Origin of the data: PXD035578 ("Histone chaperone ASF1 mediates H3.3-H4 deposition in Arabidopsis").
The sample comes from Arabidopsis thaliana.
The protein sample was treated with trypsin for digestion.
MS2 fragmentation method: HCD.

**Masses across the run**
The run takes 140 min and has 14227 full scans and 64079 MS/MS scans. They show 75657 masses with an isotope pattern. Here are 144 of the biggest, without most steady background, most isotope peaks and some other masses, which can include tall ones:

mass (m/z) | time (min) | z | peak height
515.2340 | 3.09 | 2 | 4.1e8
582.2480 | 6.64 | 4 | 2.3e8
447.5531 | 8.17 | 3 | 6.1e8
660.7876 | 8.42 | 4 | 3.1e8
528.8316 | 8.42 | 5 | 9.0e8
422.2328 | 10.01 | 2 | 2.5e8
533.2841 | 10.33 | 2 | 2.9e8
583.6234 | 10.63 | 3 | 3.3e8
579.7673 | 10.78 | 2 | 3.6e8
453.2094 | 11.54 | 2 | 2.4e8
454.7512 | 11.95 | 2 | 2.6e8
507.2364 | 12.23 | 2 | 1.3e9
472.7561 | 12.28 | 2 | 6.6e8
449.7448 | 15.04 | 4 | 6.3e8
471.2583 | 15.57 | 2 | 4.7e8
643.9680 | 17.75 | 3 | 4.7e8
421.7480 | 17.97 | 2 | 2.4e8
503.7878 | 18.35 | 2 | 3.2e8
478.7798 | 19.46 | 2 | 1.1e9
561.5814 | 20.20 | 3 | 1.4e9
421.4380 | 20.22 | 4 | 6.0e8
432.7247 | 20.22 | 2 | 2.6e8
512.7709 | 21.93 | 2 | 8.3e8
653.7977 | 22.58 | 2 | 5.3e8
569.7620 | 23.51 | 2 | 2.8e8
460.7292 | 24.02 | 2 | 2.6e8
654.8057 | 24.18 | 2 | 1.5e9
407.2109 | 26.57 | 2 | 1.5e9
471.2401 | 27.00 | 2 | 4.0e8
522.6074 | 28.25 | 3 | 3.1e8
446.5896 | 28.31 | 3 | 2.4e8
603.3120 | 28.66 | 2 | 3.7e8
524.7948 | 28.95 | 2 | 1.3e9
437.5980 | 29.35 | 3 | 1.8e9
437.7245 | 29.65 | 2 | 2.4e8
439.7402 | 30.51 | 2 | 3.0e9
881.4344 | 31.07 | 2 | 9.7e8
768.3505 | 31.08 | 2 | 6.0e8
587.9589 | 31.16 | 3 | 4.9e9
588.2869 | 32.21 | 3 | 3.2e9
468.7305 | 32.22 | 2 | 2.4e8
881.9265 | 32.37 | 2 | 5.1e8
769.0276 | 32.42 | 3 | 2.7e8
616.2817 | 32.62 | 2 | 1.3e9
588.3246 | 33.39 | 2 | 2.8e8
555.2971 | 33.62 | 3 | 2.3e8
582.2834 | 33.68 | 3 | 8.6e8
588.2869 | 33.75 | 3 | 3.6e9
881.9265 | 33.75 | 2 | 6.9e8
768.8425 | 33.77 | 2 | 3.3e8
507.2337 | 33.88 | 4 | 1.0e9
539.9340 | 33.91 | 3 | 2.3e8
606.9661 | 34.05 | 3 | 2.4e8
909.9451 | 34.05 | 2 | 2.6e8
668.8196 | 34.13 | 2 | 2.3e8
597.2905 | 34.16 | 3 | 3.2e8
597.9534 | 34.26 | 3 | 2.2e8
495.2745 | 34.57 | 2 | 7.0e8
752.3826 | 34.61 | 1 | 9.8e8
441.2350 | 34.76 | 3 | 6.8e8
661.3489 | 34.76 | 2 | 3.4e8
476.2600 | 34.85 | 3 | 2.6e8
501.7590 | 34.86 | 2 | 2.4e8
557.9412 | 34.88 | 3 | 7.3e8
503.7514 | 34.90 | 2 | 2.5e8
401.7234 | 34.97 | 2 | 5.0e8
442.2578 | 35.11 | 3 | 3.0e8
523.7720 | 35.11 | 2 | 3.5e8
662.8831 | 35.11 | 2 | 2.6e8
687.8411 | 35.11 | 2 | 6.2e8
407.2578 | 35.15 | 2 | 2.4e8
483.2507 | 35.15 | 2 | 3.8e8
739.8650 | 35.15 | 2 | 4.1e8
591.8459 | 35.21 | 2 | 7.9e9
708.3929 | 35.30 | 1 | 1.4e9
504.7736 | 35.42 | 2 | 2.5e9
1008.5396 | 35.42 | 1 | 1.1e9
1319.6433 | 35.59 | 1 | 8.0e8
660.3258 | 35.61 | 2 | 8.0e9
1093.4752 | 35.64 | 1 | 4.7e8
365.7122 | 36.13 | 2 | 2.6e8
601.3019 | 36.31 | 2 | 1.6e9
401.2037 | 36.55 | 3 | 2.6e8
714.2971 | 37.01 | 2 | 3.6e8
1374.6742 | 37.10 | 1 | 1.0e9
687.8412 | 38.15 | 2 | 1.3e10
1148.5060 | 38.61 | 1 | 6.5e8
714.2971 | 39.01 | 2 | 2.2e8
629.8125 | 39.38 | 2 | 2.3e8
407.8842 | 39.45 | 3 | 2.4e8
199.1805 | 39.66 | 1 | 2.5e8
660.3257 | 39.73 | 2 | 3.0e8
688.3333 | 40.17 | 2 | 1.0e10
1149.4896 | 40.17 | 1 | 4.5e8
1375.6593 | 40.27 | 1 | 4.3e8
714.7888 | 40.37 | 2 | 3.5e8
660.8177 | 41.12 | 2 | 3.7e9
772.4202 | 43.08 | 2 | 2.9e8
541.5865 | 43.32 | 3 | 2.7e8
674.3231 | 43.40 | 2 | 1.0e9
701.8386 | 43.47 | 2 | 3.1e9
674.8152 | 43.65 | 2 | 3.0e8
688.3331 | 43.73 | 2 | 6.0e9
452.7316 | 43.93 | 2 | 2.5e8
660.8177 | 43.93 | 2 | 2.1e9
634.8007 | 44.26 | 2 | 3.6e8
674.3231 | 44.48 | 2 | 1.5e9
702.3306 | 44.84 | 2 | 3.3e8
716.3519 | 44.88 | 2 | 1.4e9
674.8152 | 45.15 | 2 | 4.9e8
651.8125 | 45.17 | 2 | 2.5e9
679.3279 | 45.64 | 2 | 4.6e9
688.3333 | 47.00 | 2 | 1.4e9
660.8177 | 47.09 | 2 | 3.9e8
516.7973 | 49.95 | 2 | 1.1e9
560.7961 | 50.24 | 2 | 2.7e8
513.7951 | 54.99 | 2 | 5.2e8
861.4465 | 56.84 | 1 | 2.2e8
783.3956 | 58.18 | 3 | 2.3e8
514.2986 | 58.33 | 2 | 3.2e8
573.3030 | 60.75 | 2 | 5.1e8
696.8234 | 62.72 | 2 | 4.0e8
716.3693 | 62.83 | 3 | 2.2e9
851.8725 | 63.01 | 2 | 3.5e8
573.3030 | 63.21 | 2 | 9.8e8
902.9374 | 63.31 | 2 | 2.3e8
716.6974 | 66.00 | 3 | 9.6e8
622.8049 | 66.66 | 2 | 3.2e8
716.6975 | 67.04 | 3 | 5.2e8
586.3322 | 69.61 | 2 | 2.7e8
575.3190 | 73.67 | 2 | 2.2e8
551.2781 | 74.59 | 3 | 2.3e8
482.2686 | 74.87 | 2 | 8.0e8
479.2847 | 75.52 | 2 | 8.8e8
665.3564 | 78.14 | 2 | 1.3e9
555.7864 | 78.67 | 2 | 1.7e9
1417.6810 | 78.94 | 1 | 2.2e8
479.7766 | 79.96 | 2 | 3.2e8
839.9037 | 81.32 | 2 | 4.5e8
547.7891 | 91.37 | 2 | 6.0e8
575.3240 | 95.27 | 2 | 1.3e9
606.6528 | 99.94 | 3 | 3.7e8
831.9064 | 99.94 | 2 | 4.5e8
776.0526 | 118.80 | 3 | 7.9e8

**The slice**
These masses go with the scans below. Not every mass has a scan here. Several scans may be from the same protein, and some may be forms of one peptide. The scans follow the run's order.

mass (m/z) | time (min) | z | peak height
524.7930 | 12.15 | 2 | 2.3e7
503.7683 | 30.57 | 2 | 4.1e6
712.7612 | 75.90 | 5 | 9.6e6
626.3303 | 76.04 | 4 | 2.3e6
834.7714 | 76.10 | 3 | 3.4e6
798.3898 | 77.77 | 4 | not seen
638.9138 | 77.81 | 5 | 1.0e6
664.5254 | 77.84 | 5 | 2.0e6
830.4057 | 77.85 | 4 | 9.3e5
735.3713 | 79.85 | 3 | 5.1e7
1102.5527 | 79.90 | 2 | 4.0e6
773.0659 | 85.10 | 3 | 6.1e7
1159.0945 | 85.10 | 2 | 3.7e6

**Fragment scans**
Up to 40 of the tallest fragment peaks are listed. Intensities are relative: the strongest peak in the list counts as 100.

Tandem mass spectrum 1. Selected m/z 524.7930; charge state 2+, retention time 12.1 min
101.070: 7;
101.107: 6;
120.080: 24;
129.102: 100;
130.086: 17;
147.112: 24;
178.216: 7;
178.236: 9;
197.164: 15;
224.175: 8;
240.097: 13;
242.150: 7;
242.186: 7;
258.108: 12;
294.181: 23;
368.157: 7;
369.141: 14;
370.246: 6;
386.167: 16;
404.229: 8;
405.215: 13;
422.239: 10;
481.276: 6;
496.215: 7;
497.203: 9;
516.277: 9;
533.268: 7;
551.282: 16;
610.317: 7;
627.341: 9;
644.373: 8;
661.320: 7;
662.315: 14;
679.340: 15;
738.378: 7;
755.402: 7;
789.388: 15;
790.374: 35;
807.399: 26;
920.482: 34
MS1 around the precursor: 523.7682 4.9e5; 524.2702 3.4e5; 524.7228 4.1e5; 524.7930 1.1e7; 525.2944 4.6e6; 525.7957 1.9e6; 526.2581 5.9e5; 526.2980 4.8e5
Assignments: 129.102 -> y1-H2O, 790.374 -> y6-NH3, 920.482 -> y7, 807.399 -> y6, 147.112 -> y1, 120.080 -> F immonium, 294.181 -> y2, 130.086 -> y1-NH3, 386.167 -> int. QQE, 551.282 -> y4, 679.340 -> y5, 789.388 -> y6-H2O, 662.315 -> y5-NH3, 240.097 -> int. QE-H2O, 405.215 -> y3-NH3, 258.108 -> int. QE, 422.239 -> y3, 627.341 -> b5, 516.277 -> precursor-NH3^2, 404.229 -> y3-H2O, 224.175 -> b2-H2O, 242.186 -> b2, 755.402 -> b6, 368.157 -> int. QQE-H2O, 101.070 -> Q immonium, 738.378 -> b6-NH3, 242.150 -> int. LQ, 533.268 -> y4-H2O, 610.317 -> b5-NH3, 481.276 -> b4-NH3, 101.107 -> a1, 370.246 -> b3
Proposed sequence: KLQQEQFK
Assignment confidence: 0.99
Source protein: rRNA 2'-O-methyltransferase fibrillarin 1 (FIB1, Q9FEF8) (or a close relative)

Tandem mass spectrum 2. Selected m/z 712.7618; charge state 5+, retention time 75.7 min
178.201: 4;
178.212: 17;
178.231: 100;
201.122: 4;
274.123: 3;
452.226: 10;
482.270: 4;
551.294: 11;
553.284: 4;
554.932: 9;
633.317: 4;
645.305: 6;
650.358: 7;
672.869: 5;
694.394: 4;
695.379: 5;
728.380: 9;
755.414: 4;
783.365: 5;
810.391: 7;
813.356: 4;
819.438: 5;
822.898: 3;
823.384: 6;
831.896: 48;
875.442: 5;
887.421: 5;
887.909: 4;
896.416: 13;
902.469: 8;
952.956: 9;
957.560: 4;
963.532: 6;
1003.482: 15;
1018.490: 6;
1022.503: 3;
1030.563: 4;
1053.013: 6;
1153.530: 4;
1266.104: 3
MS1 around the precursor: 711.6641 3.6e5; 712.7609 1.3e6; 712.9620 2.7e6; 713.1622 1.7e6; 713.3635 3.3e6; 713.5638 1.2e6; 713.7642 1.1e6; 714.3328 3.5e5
Assignments: 831.896 -> y14^2, 1003.482 -> y17^2, 896.416 -> y15^2, 551.294 -> y5, 452.226 -> y4, 554.932 -> y14^3, 952.956 -> y16^2, 728.380 -> b12^2, 902.469 -> b7, 650.358 -> y6, 810.391 -> y7, 645.305 -> y11^2, 1053.013 -> y18^2, 1018.490 -> y9, 823.384 -> y14-NH3^2, 783.365 -> y13^2, 819.438 -> b14-H2O^2, 887.421 -> y15-H2O^2, 887.909 -> y15-NH3^2, 1030.563 -> b8, 755.414 -> b6, 201.122 -> int. VT, 822.898 -> y14-H2O^2
Proposed sequence: KLQQEQFKPAEQVTLEPFERDHAC[Carbamidomethyl]VVGGYR
Assignment confidence: 0.99
Source protein: rRNA 2'-O-methyltransferase fibrillarin 1 (FIB1, Q9FEF8) (or a close relative)

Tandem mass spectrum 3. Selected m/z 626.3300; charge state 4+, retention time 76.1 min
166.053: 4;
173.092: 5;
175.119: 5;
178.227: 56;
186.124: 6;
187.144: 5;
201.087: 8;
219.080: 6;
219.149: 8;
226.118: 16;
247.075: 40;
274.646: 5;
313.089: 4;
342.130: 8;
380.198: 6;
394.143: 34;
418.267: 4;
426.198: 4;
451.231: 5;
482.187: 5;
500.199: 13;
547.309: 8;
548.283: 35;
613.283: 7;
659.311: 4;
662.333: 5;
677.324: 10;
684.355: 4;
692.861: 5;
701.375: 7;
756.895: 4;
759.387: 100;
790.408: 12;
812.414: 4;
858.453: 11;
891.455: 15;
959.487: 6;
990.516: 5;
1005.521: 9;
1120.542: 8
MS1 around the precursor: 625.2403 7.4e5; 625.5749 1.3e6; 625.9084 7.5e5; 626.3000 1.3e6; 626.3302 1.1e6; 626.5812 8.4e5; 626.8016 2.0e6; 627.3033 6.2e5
Assignments: 548.283 -> y4, 226.118 -> y3^2, 891.455 -> y7, 790.408 -> y6, 677.324 -> y5, 959.487 -> b7, 186.124 -> b1, 274.646 -> y4^2, 990.516 -> y8, 692.861 -> b11^2, 175.119 -> y1, 451.231 -> y3, 684.355 -> b5, 426.198 -> int. PAEQ, 756.895 -> b12^2, 812.414 -> b6, 659.311 -> y5-H2O
Proposed sequence: [Carbamidomethyl]-KLQQEQFKPAEQVTLEPFER
Assignment confidence: 0.65
Next best: K[Carbamidomethyl]LQQEQFKPAEQVTLEPFER, probability 0.20
Localization is not certain.
Source protein: rRNA 2'-O-methyltransferase fibrillarin 1 (FIB1, Q9FEF8) (or a close relative)

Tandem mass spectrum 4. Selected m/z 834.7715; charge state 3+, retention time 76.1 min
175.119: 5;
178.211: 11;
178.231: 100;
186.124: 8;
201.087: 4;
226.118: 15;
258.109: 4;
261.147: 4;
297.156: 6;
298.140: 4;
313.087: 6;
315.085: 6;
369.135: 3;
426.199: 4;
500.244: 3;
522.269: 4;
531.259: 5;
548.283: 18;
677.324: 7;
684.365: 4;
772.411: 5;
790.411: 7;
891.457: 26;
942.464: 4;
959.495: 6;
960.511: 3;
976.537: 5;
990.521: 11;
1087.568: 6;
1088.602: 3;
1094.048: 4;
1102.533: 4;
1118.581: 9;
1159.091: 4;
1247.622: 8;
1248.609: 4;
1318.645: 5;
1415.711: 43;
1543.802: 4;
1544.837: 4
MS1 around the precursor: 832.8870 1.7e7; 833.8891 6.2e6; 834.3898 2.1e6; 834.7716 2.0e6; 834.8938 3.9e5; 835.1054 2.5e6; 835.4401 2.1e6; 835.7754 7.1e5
Assignments: 1415.711 -> y12, 891.457 -> y7, 548.283 -> y4, 226.118 -> y3^2, 990.521 -> y8, 1118.581 -> y9, 186.124 -> b1, 1247.622 -> y10, 790.411 -> y6, 677.324 -> y5, 959.495 -> b7, 1087.568 -> b8, 175.119 -> y1, 772.411 -> y13^2, 1318.645 -> y11, 531.259 -> y4-NH3, 426.199 -> int. PAEQ, 298.140 -> int. PAE, 1094.048 -> y18-NH3^2, 1159.091 -> y19^2, 1102.533 -> y18^2, 258.109 -> int. QE, 684.365 -> b5, 1543.802 -> y13, 942.464 -> b7-NH3, 201.087 -> int. AE
Proposed sequence: [Carbamidomethyl]-KLQQEQFKPAEQVTLEPFER
Assignment confidence: 0.75
Next best: K[Carbamidomethyl]LQQEQFKPAEQVTLEPFER, probability 0.15
Localization is not certain.
Source protein: rRNA 2'-O-methyltransferase fibrillarin 1 (FIB1, Q9FEF8) (or a close relative)

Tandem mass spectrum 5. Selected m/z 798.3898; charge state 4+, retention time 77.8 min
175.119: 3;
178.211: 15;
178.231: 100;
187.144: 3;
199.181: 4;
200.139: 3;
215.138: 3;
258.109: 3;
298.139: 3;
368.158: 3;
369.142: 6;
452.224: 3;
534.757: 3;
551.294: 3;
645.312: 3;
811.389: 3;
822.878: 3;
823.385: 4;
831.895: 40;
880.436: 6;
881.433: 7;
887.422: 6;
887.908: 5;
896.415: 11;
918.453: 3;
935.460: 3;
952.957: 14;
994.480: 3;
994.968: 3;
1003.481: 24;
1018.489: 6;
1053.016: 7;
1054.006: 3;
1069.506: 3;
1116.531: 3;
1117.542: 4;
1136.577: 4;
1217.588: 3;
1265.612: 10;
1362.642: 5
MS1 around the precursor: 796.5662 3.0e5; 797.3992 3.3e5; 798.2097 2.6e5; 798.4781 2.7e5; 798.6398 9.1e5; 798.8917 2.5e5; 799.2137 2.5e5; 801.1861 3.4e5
Against scan 2, the neutral mass is about 369.24 Da lighter. The peaks in common include that scan's y5, y9, y11^2, y14^2, y15^2, y16^2, y17^2 and y18^2.
Assignments: 831.895 -> y14^2, 1003.481 -> y17^2, 952.957 -> y16^2, 896.415 -> y15^2, 1265.612 -> y22^2, 1053.016 -> y18^2, 881.433 -> y8, 369.142 -> b3-NH3, 1018.489 -> y9, 887.908 -> y15-NH3^2, 823.385 -> y14-NH3^2, 175.119 -> y1, 994.968 -> y17-NH3^2, 258.109 -> b2, 534.757 -> b9-H2O^2, 298.139 -> int. PAE, 452.224 -> y4, 994.480 -> y17-H2O^2, 645.312 -> y11^2, 215.138 -> int. TL, 551.294 -> y5, 187.144 -> int. TL-CO, 368.158 -> b3-H2O
Proposed sequence: QEQFKPAEQVTLEPFERDHAC[Carbamidomethyl]VVGGYR
Assignment confidence: 0.99
Source protein: rRNA 2'-O-methyltransferase fibrillarin 1 (FIB1, Q9FEF8) (or a close relative)

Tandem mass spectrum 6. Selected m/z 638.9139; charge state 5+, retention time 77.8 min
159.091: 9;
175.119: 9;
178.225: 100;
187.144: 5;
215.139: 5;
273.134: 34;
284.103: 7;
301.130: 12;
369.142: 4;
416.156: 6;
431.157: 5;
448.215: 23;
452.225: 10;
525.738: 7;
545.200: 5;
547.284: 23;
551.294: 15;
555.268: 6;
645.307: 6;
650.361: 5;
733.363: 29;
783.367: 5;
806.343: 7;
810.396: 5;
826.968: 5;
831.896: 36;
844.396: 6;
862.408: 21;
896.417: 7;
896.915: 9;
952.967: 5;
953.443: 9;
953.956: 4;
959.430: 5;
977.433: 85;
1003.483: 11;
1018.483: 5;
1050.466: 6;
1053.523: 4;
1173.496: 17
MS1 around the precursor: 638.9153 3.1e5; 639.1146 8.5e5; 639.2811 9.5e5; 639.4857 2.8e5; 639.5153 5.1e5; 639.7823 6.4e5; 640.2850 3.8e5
The same neutral mass as scan 5, at another charge and at about the same time. Shared peaks include scan 5's y4, y5, y9, y11^2, y14^2, y15^2, y16^2 and y17^2.
Assignments: 831.896 -> y14^2, 551.294 -> y5, 1003.483 -> y17^2, 452.225 -> y4, 896.915 -> y15^2+i, 175.119 -> y1, 896.417 -> y15^2, 645.307 -> y11^2, 1018.483 -> y9, 952.967 -> y16^2, 650.361 -> y6, 810.396 -> y7, 783.367 -> y13^2, 369.142 -> b3-NH3
Proposed sequence: QEQFKPAEQVTLEPFERDHAC[Carbamidomethyl]VVGGYR
Assignment confidence: 0.90
Source protein: rRNA 2'-O-methyltransferase fibrillarin 1 (FIB1, Q9FEF8) (or a close relative)

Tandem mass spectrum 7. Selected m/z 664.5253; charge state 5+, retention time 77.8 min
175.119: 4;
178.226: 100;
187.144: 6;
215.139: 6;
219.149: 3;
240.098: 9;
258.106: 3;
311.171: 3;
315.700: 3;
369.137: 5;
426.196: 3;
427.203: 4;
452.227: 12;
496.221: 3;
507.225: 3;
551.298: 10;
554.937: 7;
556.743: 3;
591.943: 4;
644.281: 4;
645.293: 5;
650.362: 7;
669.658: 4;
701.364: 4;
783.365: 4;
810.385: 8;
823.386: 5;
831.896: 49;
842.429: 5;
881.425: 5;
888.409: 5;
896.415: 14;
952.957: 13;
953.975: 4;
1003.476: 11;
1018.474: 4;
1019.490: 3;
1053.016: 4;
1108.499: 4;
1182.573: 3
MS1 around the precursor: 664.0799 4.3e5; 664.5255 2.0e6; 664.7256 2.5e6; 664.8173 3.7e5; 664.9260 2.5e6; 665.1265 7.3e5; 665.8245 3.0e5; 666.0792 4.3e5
Relative to scan 6, this peptide measures about 128.06 Da heavier. The two peak together, so the shorter may have broken off the longer in the ion source. Shared peaks include scan 6's y6, y7, y9, y13^2, y14^2, y15^2, y16^2 and y17^2.
Assignments: 831.896 -> y14^2, 896.415 -> y15^2, 952.957 -> y16^2, 452.227 -> y4, 1003.476 -> y17^2, 551.298 -> y5, 240.098 -> b2-NH3, 810.385 -> y7, 554.937 -> y14^3, 650.362 -> y6, 187.144 -> int. TL-CO, 215.139 -> int. TL, 823.386 -> y14-NH3^2, 881.425 -> y8, 369.137 -> b3-NH3, 1053.016 -> y18^2, 1018.474 -> y9, 783.365 -> y13^2, 175.119 -> y1, 496.221 -> b4-H2O, 426.196 -> int. PAEQ
Proposed sequence: QQEQFKPAEQVTLEPFERDHAC[Carbamidomethyl]VVGGYR
Assignment confidence: 0.90
Source protein: rRNA 2'-O-methyltransferase fibrillarin 1 (FIB1, Q9FEF8) (or a close relative)

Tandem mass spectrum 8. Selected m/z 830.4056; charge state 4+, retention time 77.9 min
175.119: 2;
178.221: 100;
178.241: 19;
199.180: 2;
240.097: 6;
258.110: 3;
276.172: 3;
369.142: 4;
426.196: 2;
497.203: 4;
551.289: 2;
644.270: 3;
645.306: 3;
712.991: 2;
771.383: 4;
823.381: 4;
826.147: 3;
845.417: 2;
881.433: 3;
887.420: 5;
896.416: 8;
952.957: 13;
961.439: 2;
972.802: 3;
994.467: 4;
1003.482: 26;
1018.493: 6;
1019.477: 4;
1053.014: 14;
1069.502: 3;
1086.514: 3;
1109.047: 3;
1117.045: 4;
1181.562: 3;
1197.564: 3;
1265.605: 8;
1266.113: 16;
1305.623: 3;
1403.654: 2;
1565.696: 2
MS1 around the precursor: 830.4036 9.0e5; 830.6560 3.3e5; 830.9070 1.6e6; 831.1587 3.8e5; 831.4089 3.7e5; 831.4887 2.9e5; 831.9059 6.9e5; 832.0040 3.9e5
Same neutral mass as scan 7, at another charge and at about the same time. Shared peaks include scan 7's y1, y5, y8, y9, y15^2, y16^2, y17^2 and y18^2.
Assignments: 1003.482 -> y17^2, 1266.113 -> y22^2+i, 1053.014 -> y18^2, 952.957 -> y16^2, 1265.605 -> y22^2, 896.416 -> y15^2, 240.097 -> b2-NH3, 1018.493 -> y9, 887.420 -> y15-H2O^2, 771.383 -> b6-H2O, 369.142 -> b3-NH3, 994.467 -> b26^3, 1117.045 -> y19^2, 823.381 -> y14-NH3^2, 497.203 -> b4-NH3, 276.172 -> int. FK, 1181.562 -> y20^2, 645.306 -> y11^2, 1069.502 -> b9-NH3, 881.433 -> y8, 826.147 -> precursor-NH3^4, 1086.514 -> b9, 644.270 -> b5-NH3, 258.110 -> int. QE, 1197.564 -> b10-NH3, 175.119 -> y1, 551.289 -> y5, 426.196 -> int. PAEQ
Proposed sequence: QQEQFKPAEQVTLEPFERDHAC[Carbamidomethyl]VVGGYR
Assignment confidence: 0.90
Source protein: rRNA 2'-O-methyltransferase fibrillarin 1 (FIB1, Q9FEF8) (or a close relative)

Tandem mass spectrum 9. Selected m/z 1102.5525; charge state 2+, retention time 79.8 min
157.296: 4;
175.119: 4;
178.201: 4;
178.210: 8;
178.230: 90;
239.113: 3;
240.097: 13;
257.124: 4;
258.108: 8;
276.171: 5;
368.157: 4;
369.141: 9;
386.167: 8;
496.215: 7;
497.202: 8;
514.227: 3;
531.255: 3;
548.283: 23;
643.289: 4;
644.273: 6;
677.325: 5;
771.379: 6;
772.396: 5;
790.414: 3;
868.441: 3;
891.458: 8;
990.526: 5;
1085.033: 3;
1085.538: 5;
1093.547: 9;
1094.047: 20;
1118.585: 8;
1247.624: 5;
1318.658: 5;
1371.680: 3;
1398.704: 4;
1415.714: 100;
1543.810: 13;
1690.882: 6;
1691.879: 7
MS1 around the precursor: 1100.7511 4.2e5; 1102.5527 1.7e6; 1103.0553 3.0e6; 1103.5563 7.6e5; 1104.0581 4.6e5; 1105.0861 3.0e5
Assignments: 1415.714 -> y12, 548.283 -> y4, 1094.047 -> precursor-NH3^2, 1543.810 -> y13, 240.097 -> b2-NH3, 369.141 -> b3-NH3, 1093.547 -> precursor-H2O^2, 497.202 -> b4-NH3, 1118.585 -> y9, 386.167 -> b3, 258.108 -> int. QE, 891.458 -> y7, 1691.879 -> y14+i, 496.215 -> b4-H2O, 1690.882 -> y14, 771.379 -> b6-H2O, 644.273 -> b5-NH3, 276.171 -> int. FK, 677.325 -> y5, 1318.658 -> y11, 1247.624 -> y10, 990.526 -> y8, 257.124 -> b2, 368.157 -> b3-H2O, 643.289 -> b5-H2O, 175.119 -> y1, 239.113 -> b2-H2O, 531.255 -> y4-NH3, 790.414 -> y6, 514.227 -> b4
Proposed sequence: QQEQFKPAEQVTLEPFER
Assignment confidence: 0.99
Source protein: rRNA 2'-O-methyltransferase fibrillarin 1 (FIB1, Q9FEF8) (or a close relative)

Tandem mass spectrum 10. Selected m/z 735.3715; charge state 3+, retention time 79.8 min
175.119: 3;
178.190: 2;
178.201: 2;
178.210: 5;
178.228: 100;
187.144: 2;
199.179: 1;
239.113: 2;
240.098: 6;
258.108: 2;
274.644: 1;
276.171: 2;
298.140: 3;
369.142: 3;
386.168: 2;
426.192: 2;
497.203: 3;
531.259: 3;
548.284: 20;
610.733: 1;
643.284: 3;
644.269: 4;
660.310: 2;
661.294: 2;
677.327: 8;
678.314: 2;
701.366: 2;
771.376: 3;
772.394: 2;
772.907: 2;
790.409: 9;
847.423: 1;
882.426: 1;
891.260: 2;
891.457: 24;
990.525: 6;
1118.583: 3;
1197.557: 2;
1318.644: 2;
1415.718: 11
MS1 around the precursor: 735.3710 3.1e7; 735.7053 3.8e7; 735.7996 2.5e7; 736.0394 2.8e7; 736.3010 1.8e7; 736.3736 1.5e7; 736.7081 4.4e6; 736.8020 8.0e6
Same neutral mass as scan 9, in a different charge state and at about the same time. The peaks in common include scan 9's y1, y4, y5, y6, y7, y8, y9 and y12.
Assignments: 891.457 -> y7, 548.284 -> y4, 1415.718 -> y12, 790.409 -> y6, 677.327 -> y5, 990.525 -> y8, 240.098 -> b2-NH3, 644.269 -> b5-NH3, 531.259 -> y4-NH3, 497.203 -> b4-NH3, 643.284 -> b5-H2O, 1118.583 -> y9, 771.376 -> b6-H2O, 298.140 -> int. PAE, 369.142 -> b3-NH3, 175.119 -> y1, 1197.557 -> b10-NH3, 258.108 -> int. QE, 386.168 -> b3, 276.171 -> int. FK, 239.113 -> b2-H2O, 661.294 -> b5, 274.644 -> y4^2
Proposed sequence: QQEQFKPAEQVTLEPFER
Assignment confidence: 0.99
Source protein: rRNA 2'-O-methyltransferase fibrillarin 1 (FIB1, Q9FEF8) (or a close relative)

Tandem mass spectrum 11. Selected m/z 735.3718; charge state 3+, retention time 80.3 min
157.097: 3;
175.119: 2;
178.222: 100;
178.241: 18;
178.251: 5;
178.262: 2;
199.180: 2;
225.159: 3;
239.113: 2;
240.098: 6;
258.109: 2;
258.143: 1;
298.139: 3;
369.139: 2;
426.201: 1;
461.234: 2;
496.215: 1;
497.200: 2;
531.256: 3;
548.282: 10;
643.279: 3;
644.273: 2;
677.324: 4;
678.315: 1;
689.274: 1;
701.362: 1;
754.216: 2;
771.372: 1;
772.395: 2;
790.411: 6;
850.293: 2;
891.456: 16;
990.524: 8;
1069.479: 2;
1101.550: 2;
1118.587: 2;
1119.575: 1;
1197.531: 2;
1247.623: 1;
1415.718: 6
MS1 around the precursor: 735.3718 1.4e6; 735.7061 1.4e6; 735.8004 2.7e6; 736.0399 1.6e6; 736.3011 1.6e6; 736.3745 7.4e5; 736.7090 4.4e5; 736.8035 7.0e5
The same precursor as scan 10 and at about the same time. Recurring here: that scan's y1, y4, y5, y6, y7, y8, y9 and y12.
Assignments: 891.456 -> y7, 548.282 -> y4, 990.524 -> y8, 790.411 -> y6, 1415.718 -> y12, 240.098 -> b2-NH3, 677.324 -> y5, 531.256 -> y4-NH3, 298.139 -> int. PAE, 643.279 -> b5-H2O, 1069.479 -> b9-NH3, 497.200 -> b4-NH3, 1118.587 -> y9, 175.119 -> y1, 239.113 -> b2-H2O, 1101.550 -> y9-NH3, 369.139 -> b3-NH3, 644.273 -> b5-NH3, 426.201 -> int. PAEQ, 496.215 -> b4-H2O, 771.372 -> b6-H2O, 1247.623 -> y10
Proposed sequence: QQEQFKPAEQVTLEPFER
Assignment confidence: 0.99
Source protein: rRNA 2'-O-methyltransferase fibrillarin 1 (FIB1, Q9FEF8) (or a close relative)

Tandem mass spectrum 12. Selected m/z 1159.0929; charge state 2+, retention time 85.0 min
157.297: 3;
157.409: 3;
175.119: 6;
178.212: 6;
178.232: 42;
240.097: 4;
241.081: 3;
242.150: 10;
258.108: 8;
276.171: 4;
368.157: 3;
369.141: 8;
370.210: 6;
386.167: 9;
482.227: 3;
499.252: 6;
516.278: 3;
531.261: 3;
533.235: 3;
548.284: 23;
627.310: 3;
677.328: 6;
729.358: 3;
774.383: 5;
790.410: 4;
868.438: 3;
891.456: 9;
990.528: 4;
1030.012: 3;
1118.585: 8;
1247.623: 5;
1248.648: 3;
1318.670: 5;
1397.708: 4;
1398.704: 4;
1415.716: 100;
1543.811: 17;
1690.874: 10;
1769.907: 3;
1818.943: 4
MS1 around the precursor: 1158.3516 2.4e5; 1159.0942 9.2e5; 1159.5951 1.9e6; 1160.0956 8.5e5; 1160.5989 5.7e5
Compared with scan 11, the neutral mass is about 113.08 Da heavier. Shared peaks include scan 11's y4, y5, y6, y7, y8, y9, y10 and y12.
Assignments: 1415.716 -> y12, 548.284 -> y4, 1543.811 -> y13, 242.150 -> b2, 1690.874 -> y14, 891.456 -> y7, 386.167 -> int. QQE, 258.108 -> int. QE, 1118.585 -> y9, 370.210 -> b3, 499.252 -> b4, 677.328 -> y5, 175.119 -> y1, 1247.623 -> y10, 1318.670 -> y11, 774.383 -> b6, 790.410 -> y6, 240.097 -> int. QE-H2O, 1398.704 -> y12-NH3, 1397.708 -> y12-H2O, 990.528 -> y8, 276.171 -> int. FK, 1818.943 -> y15, 368.157 -> int. QQE-H2O, 627.310 -> b5, 531.261 -> y4-NH3, 482.227 -> b4-NH3, 1030.012 -> y17-NH3^2, 1769.907 -> b15, 533.235 -> int. QEQF
Proposed sequence: LQQEQFKPAEQVTLEPFER
Assignment confidence: 0.99
Source protein: rRNA 2'-O-methyltransferase fibrillarin 1 (FIB1, Q9FEF8) (or a close relative)

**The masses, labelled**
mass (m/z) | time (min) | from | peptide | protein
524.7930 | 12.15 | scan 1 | KLQQEQFK | FIB1 (or a close relative)
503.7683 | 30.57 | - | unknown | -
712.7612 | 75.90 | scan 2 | KLQQEQFKPAEQVTLEPFERDHAC[Carbamidomethyl]VVGGYR | FIB1 (or a close relative)
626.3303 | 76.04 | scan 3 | [Carbamidomethyl]-KLQQEQFKPAEQVTLEPFER (site uncertain) | FIB1 (or a close relative)
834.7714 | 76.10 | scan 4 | [Carbamidomethyl]-KLQQEQFKPAEQVTLEPFER (site uncertain) | FIB1 (or a close relative)
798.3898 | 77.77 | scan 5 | QEQFKPAEQVTLEPFERDHAC[Carbamidomethyl]VVGGYR | FIB1 (or a close relative)
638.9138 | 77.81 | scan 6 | QEQFKPAEQVTLEPFERDHAC[Carbamidomethyl]VVGGYR | FIB1 (or a close relative)
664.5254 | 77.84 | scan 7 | QQEQFKPAEQVTLEPFERDHAC[Carbamidomethyl]VVGGYR | FIB1 (or a close relative)
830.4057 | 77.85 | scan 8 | QQEQFKPAEQVTLEPFERDHAC[Carbamidomethyl]VVGGYR | FIB1 (or a close relative)
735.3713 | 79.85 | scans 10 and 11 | QQEQFKPAEQVTLEPFER | FIB1 (or a close relative)
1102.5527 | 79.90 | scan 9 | QQEQFKPAEQVTLEPFER | FIB1 (or a close relative)
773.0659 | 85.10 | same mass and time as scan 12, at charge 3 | LQQEQFKPAEQVTLEPFER | FIB1 (or a close relative)
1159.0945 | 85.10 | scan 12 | LQQEQFKPAEQVTLEPFER | FIB1 (or a close relative)

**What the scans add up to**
- Scans 1, 2, 3, 4, 5, 6, 7, 8, 9, 10, 11 and 12: 7 peptides of rRNA 2'-O-methyltransferase fibrillarin 1 (FIB1, Q9FEF8). These scans cover residues 269-298 of its 308 residues. Each could also come from a close relative.